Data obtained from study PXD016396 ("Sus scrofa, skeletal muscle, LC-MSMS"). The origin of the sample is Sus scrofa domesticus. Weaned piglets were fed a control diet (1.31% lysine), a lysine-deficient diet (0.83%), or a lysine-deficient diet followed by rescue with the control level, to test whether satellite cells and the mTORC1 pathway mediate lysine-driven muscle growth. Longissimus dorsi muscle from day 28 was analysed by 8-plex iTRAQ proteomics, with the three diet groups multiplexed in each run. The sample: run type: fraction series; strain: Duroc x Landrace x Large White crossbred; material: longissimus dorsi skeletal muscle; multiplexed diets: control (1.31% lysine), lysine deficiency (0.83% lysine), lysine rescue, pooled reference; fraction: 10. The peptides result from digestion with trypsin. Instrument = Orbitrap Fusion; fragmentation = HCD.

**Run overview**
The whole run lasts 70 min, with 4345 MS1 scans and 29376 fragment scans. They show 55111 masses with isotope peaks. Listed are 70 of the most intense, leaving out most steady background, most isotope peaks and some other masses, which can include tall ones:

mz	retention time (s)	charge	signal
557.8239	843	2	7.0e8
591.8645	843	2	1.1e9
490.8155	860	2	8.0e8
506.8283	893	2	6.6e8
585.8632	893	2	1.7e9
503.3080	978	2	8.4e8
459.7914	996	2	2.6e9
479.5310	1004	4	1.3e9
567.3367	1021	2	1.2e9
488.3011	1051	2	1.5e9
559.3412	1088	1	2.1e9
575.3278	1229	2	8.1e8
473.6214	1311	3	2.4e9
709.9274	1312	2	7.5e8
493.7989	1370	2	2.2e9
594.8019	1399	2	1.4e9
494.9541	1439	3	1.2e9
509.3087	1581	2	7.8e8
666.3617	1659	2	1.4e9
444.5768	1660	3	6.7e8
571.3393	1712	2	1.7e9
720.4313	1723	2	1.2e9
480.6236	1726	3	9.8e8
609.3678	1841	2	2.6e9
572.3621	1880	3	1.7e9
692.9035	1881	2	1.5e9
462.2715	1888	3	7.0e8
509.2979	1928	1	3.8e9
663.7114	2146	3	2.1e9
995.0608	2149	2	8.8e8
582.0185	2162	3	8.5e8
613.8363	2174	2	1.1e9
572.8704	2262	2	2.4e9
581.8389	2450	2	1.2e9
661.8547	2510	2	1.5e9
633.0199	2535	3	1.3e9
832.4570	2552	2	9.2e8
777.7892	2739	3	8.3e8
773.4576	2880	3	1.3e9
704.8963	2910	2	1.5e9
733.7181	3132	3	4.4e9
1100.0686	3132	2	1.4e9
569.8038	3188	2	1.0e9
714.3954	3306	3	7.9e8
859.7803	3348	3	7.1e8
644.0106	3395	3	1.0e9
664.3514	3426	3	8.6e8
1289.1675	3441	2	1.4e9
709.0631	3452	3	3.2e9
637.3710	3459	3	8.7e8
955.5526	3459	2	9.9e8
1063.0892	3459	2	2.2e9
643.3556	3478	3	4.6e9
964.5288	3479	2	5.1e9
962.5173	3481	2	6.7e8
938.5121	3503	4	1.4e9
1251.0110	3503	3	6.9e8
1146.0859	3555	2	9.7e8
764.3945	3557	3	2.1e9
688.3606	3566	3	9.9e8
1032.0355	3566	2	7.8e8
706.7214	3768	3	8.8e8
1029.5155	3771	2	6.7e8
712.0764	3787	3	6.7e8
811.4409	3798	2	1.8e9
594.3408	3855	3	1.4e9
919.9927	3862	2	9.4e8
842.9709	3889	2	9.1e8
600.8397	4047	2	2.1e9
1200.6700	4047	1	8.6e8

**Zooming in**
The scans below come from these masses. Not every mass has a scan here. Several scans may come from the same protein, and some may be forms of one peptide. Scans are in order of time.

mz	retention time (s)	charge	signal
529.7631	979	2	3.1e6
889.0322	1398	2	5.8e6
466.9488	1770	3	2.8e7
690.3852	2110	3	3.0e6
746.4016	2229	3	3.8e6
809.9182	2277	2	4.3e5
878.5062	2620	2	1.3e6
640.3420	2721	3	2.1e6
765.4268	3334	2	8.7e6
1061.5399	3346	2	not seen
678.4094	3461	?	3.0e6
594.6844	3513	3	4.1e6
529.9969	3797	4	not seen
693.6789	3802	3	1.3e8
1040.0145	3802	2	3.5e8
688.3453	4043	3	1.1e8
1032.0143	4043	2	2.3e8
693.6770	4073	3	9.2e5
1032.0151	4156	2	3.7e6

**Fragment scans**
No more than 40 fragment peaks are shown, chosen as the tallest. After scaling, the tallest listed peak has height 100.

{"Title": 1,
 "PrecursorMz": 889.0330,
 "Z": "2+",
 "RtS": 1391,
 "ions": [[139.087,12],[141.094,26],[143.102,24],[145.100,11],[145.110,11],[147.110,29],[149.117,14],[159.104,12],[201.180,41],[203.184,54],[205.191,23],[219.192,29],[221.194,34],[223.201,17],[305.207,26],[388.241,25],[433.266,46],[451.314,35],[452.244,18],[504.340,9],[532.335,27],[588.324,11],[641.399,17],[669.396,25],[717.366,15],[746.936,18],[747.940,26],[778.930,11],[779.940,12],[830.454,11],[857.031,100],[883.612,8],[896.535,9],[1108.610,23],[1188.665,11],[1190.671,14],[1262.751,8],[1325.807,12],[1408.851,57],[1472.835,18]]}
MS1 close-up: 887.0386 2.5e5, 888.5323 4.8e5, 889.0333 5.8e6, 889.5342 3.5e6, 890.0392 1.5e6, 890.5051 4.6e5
Peptide: no confident match

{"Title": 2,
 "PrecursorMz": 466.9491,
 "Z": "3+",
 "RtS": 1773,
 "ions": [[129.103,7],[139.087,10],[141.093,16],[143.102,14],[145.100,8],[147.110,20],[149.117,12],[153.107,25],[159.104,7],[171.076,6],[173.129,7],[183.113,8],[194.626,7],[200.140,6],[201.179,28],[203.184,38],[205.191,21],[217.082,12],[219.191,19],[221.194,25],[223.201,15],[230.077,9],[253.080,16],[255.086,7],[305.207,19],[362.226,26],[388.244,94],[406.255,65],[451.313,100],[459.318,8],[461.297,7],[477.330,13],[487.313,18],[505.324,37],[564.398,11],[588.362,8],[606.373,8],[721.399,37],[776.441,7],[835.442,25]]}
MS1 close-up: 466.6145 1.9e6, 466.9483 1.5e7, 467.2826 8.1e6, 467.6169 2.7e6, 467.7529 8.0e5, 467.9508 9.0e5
Peptide: (itraq8)-TVTN(deam)NLK(itraq8)
Confidence: probable
Source protein: Tropomyosin alpha-1 chain (TPM1, P42639)
Annotation:
ion	m/z
y(1)	451.313
y(2)	564.398
b(1)	406.255
b(2)	505.324
b(3)	606.373
b(4)	721.399
b(5)	835.442
y(4)-NH3	776.441
b(2)-H2O	487.313
b(3)-H2O	588.362
a(2)	477.330
whole tag	305.207

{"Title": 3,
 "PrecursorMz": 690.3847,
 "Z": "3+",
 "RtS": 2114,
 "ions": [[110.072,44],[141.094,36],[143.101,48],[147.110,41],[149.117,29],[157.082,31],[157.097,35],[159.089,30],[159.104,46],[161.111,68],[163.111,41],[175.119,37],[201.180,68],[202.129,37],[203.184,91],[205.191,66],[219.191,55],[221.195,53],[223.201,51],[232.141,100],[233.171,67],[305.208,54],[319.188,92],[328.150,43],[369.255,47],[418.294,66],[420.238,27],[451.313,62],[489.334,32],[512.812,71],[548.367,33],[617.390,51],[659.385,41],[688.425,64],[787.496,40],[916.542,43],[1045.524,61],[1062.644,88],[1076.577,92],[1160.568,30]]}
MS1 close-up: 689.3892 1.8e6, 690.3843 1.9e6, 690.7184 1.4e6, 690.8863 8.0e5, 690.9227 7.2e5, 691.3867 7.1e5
Peptide: (itraq8)-K(itraq8)ATDAEADVASLNR
Confidence: probable
Source protein: Tropomyosin alpha-1 chain (TPM1, P42639)
Annotation:
ion	m/z
y(1)	175.119
y(6)	659.385
y(10)	1045.524
y(11)	1160.568
b(1)^2+	369.255
b(4)^2+	512.812

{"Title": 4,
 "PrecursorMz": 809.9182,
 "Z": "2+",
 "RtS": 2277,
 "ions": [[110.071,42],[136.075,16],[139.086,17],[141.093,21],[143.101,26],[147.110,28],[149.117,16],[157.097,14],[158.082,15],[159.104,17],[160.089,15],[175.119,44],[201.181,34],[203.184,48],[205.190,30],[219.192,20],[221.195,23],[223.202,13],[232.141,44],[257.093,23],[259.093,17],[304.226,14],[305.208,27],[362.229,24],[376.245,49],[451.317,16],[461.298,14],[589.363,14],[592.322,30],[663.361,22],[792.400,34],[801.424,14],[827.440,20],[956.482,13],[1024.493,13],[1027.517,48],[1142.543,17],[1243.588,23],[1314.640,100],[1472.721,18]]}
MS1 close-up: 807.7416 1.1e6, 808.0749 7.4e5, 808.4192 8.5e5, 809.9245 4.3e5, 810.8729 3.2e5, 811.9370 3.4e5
Peptide: (itraq8)-ATDAEAD(-h2o)VASLNR
Confidence: possible
Also possible: (itraq8)-ATDAEADVAS(-h2o)LNR [unlikely]
The doubt is over which residue is modified.
Source protein: Tropomyosin alpha-1 chain (TPM1, P42639)
Annotation (first sequence):
ion	m/z
y(1)	175.119
y(8)	827.440
y(9)	956.482
y(10)	1027.517
y(11)	1142.543
y(12)	1243.588
b(1)	376.245
b(3)	592.322
b(4)	663.361
b(5)	792.400

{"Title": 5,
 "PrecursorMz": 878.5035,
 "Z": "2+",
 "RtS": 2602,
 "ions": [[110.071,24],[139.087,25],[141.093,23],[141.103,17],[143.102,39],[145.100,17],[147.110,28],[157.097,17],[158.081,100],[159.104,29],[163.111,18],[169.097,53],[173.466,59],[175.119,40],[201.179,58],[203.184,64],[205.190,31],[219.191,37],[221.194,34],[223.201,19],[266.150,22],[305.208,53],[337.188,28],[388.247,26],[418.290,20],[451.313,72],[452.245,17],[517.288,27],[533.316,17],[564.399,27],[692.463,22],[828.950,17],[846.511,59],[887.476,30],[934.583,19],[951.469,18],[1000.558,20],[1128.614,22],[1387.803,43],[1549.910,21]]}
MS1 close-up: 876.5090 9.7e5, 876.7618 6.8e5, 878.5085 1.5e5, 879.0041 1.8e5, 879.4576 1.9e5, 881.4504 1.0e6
Peptide: (itraq8)-M(ox)EIQEIQLK(itraq8)
Confidence: possible
Also possible: (itraq8)-M(ox)ELQEIQLK(itraq8) [unlikely]
I/L variants: identical fragment masses.
Source protein: Tropomyosin alpha-1 chain (TPM1, P42639) (or a close relative)
Annotation (first sequence):
ion	m/z
y(1)	451.313
y(2)	564.399
y(3)	692.463
y(5)	934.583
b(1)	452.245
b(5)	951.469
b(2)-CH4SO	517.288
b(5)-CH4SO	887.476
b(6)-CH4SO	1000.558
b(7)-CH4SO	1128.614
prec-CH4SO^2+	846.511

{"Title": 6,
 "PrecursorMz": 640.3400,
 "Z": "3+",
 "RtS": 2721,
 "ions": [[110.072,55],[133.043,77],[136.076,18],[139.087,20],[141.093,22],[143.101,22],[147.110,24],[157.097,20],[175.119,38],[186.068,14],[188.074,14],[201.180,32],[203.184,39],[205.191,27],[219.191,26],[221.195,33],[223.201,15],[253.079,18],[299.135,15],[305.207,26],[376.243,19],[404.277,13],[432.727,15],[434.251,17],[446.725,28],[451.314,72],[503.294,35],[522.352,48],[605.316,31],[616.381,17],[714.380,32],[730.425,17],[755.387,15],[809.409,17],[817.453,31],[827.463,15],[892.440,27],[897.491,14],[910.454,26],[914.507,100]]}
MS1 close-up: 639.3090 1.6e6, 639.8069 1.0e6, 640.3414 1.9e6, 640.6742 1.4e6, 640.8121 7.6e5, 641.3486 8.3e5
Peptide: (itraq8)-EGNFGTVEGAMAK(itraq8)
Confidence: confident
Source protein: Prostaglandin E synthase 2 (A0A8D1SPP1)
Annotation:
ion	m/z
y(1)	451.314
y(2)	522.352
b(1)	434.251
b(3)	605.316
b(5)	809.409
b(6)	910.454
b(6)-H2O	892.440

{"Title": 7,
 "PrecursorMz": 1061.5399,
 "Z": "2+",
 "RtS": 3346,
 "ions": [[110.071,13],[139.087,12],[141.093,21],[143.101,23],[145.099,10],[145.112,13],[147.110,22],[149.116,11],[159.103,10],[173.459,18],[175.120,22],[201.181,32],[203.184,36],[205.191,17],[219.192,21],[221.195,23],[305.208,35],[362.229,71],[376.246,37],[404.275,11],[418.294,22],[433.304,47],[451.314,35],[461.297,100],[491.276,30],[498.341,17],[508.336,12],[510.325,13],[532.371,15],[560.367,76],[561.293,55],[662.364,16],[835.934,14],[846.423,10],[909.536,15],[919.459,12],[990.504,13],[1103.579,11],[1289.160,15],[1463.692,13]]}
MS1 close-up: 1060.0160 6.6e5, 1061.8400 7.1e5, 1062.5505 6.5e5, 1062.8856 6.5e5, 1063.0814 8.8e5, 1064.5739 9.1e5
Peptide: unidentified

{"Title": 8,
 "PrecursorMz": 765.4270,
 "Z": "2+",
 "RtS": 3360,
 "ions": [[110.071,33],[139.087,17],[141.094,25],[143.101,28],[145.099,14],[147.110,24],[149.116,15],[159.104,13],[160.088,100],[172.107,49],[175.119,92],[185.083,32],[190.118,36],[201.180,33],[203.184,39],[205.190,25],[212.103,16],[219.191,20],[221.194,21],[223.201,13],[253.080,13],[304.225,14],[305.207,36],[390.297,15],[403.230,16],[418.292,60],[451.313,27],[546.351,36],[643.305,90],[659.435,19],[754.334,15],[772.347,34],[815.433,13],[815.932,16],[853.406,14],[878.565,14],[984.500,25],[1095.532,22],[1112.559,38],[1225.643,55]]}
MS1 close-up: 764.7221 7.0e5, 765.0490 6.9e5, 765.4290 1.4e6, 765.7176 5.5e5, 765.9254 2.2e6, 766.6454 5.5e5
Peptide: (itraq8)-IQLVEE(-h2o)ELDR
Confidence: possible
Also possible: (itraq8)-IQLVEEE(-h2o)LDR [possible]; (itraq8)-IQLVE(-h2o)EELDR [unlikely]
The doubt is over which residue is modified.
Source protein: Tropomyosin alpha-1 chain (TPM1, P42639) (or a close relative)
Annotation (first sequence):
ion	m/z
y(1)	175.119
y(3)	403.230
y(5)	643.305
y(6)	772.347
y(8)	984.500
y(9)	1112.559
b(1)	418.292
b(2)	546.351
b(3)	659.435
y(6)-H2O	754.334
y(7)-H2O	853.406
y(9)-NH3	1095.532
a(1)	390.297

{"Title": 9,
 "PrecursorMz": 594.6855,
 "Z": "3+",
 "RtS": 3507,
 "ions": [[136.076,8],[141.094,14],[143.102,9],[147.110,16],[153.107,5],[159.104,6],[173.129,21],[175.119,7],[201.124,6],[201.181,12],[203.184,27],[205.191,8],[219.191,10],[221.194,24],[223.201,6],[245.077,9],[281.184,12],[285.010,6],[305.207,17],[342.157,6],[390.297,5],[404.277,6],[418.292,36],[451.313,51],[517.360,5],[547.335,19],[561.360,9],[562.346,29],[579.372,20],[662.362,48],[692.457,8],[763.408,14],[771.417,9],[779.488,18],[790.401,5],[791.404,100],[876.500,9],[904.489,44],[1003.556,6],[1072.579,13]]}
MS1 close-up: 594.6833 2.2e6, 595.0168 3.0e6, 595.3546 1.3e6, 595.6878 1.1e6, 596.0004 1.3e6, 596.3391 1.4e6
Peptide: (itraq8)-LEDELVSLQK(itraq8)
Confidence: confident
Source protein: Tropomyosin alpha-1 chain (TPM1, P42639)
Annotation:
ion	m/z
y(1)	451.313
y(2)	579.372
y(3)	692.457
y(4)	779.488
b(1)	418.292
b(2)	547.335
b(3)	662.362
b(4)	791.404
b(5)	904.489
b(6)	1003.556
y(2)-H2O	561.360
y(2)-NH3	562.346
b(7)-H2O	1072.579
a(1)	390.297
a(4)	763.408
int SL-CO	173.129
int SL	201.124
int ED	245.077

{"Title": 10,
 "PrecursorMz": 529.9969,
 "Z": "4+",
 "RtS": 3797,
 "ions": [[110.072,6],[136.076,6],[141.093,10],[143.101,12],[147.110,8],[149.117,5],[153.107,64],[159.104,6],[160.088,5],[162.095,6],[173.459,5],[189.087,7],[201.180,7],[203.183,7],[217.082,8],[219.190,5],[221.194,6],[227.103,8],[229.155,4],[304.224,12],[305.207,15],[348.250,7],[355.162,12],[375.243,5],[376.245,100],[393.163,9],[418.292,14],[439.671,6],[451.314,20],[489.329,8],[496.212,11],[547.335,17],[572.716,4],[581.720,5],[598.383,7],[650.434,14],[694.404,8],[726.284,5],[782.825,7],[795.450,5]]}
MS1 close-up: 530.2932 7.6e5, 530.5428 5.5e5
Peptide: no peptide assigned

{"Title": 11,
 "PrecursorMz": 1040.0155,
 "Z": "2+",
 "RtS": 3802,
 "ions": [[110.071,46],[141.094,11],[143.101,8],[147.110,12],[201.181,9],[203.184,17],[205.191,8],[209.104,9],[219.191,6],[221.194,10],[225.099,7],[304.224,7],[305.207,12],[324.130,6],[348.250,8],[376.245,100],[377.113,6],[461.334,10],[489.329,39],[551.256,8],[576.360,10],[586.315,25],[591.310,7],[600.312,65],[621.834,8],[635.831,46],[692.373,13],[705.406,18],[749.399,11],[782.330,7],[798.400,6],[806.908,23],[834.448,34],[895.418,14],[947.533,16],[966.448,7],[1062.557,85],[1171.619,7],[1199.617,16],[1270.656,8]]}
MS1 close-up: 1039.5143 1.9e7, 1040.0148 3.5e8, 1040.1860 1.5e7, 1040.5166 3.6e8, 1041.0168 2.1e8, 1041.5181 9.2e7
Peptide: (itraq8)-AISEELDHALNDM(ox)TSI
Confidence: confident
Source protein: Tropomyosin alpha-1 chain (TPM1, P42639) (or a close relative)
Annotation:
ion	m/z
b(1)	376.245
b(2)	489.329
b(3)	576.360
b(4)	705.406
b(5)	834.448
b(6)	947.533
b(7)	1062.557
b(8)	1199.617
b(8)^2+	600.312
b(9)	1270.656
b(9)^2+	635.831
b(10)^2+	692.373
b(11)^2+	749.399
b(12)^2+	806.908
b(8)-H2O^2+	591.310
b(12)-NH3^2+	798.400
a(1)	348.250
a(2)	461.334
a(8)	1171.619
int HA	209.104
int DHA	324.130
int NDM(ox)	377.113
imm H	110.071

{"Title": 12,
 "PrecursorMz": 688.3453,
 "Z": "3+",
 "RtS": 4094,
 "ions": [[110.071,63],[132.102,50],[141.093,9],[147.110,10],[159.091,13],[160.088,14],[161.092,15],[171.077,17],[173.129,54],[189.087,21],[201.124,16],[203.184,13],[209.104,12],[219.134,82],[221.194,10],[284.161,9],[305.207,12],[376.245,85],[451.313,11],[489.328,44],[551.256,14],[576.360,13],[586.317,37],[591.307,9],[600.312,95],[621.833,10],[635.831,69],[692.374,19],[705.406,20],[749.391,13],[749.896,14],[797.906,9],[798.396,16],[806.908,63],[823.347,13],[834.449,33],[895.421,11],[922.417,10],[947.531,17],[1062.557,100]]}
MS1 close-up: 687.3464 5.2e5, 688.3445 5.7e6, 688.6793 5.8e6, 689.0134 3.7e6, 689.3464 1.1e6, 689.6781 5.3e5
Relative to scan 11, this peptide measures about 16.00 Da lighter. Shared peaks include scan 11's b(5), b(6), b(7), b(8)^2+, b(9)^2+, b(10)^2+, b(11)^2+ and b(12)^2+.
Peptide: (itraq8)-AISEELDHALNDMTSI
Confidence: confident
Source protein: Tropomyosin alpha-1 chain (TPM1, P42639) (or a close relative)
Annotation:
ion	m/z
y(1)	132.102
y(2)	219.134
b(1)	376.245
b(2)	489.328
b(3)	576.360
b(4)	705.406
b(5)	834.449
b(6)	947.531
b(7)	1062.557
b(8)^2+	600.312
b(9)^2+	635.831
b(10)^2+	692.374
b(11)^2+	749.391
b(12)^2+	806.908
y(2)-H2O	201.124
b(8)-H2O^2+	591.307
b(12)-H2O^2+	797.906
b(12)-NH3^2+	798.396
int TS-CO	161.092
int TS-H2O	171.077
int TS	189.087
int HA	209.104
imm H	110.071
b(11)^2+ 13C	749.896

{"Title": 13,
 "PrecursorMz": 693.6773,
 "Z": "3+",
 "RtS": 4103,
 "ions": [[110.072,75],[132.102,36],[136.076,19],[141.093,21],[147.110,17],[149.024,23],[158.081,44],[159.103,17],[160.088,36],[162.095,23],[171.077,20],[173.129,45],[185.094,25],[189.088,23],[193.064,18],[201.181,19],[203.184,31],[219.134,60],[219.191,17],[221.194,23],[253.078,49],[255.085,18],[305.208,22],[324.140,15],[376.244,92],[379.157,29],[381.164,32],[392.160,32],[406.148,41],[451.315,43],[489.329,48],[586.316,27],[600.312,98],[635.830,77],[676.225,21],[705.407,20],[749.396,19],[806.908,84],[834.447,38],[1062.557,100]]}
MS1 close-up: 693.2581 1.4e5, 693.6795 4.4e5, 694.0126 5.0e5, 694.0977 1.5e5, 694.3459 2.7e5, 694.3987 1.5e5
The same neutral mass as scan 11, in a different charge state, but 5 min later. The peaks in common include scan 11's b(2), b(4), b(5), b(7), b(8)^2+, b(9)^2+, b(11)^2+ and b(12)^2+.
Peptide: (itraq8)-AISEELDHALNDM(ox)TSI
Confidence: confident
Source protein: Tropomyosin alpha-1 chain (TPM1, P42639) (or a close relative)
Annotation:
ion	m/z
y(1)	132.102
y(2)	219.134
b(1)	376.244
b(2)	489.329
b(4)	705.407
b(5)	834.447
b(7)	1062.557
b(8)^2+	600.312
b(9)^2+	635.830
b(11)^2+	749.396
b(12)^2+	806.908
int TS-H2O	171.077
int TS	189.088
imm H	110.072

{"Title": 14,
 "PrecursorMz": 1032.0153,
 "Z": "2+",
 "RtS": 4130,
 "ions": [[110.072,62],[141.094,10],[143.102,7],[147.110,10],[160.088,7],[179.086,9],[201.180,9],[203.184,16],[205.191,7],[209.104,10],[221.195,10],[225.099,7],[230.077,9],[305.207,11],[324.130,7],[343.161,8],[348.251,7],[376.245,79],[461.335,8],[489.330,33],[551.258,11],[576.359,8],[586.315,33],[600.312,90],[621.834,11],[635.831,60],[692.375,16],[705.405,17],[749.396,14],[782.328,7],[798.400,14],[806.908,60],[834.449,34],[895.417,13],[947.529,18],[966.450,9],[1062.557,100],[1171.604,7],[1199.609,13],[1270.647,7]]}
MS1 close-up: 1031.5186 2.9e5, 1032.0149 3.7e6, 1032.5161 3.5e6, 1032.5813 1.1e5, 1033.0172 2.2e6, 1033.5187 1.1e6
The same neutral mass as scan 12, at another charge. Shared peaks include that scan's b(5), b(6), b(7), b(8)^2+, b(9)^2+, b(10)^2+, b(11)^2+ and b(12)^2+.
Peptide: (itraq8)-AISEELDHALNDMTSI
Confidence: confident
Source protein: Tropomyosin alpha-1 chain (TPM1, P42639) (or a close relative)
Annotation:
ion	m/z
b(1)	376.245
b(2)	489.330
b(3)	576.359
b(4)	705.405
b(5)	834.449
b(6)	947.529
b(7)	1062.557
b(8)	1199.609
b(8)^2+	600.312
b(9)	1270.647
b(9)^2+	635.831
b(10)^2+	692.375
b(11)^2+	749.396
b(12)^2+	806.908
b(12)-NH3^2+	798.400
a(1)	348.251
a(2)	461.335
int HA	209.104
int ND	230.077
int DHA	324.130
int LND	343.161
imm H	110.072

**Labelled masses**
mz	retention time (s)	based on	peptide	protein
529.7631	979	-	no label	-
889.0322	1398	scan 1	no label	-
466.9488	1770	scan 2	(itraq8)-TVTN(deam)NLK(itraq8)	TPM1
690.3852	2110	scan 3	(itraq8)-K(itraq8)ATDAEADVASLNR	TPM1
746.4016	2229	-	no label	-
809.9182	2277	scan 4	(itraq8)-ATDAEAD(-h2o)VASLNR (site uncertain)	TPM1
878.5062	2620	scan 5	(itraq8)-M(ox)EIQEIQLK(itraq8) (I or L uncertain)	TPM1 (or a close relative)
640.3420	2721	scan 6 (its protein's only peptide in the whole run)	(itraq8)-EGNFGTVEGAMAK(itraq8)	Prostaglandin E synthase 2 (A0A8D1SPP1) (rests on one peptide)
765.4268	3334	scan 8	(itraq8)-IQLVEE(-h2o)ELDR (site uncertain)	TPM1 (or a close relative)
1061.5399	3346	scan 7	no label	-
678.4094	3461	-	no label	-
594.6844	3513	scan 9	(itraq8)-LEDELVSLQK(itraq8)	TPM1
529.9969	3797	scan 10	no label	-
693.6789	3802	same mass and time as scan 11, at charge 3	(itraq8)-AISEELDHALNDM(ox)TSI	TPM1 (or a close relative)
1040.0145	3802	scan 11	(itraq8)-AISEELDHALNDM(ox)TSI	TPM1 (or a close relative)
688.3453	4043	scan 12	(itraq8)-AISEELDHALNDMTSI	TPM1 (or a close relative)
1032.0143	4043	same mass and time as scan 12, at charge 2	(itraq8)-AISEELDHALNDMTSI	TPM1 (or a close relative)
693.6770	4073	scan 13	(itraq8)-AISEELDHALNDM(ox)TSI	TPM1 (or a close relative)
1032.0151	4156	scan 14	(itraq8)-AISEELDHALNDMTSI	TPM1 (or a close relative)

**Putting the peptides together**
- Scans 2, 3, 4, 5, 8, 9, 11, 12, 13 and 14: 7 peptides of Tropomyosin alpha-1 chain (TPM1, P42639). These scans cover residues 39-48, 77-90, 92-101, 141-149, 199-205 and 269-284 of its 284 residues. 3 of the peptides could also come from a close relative.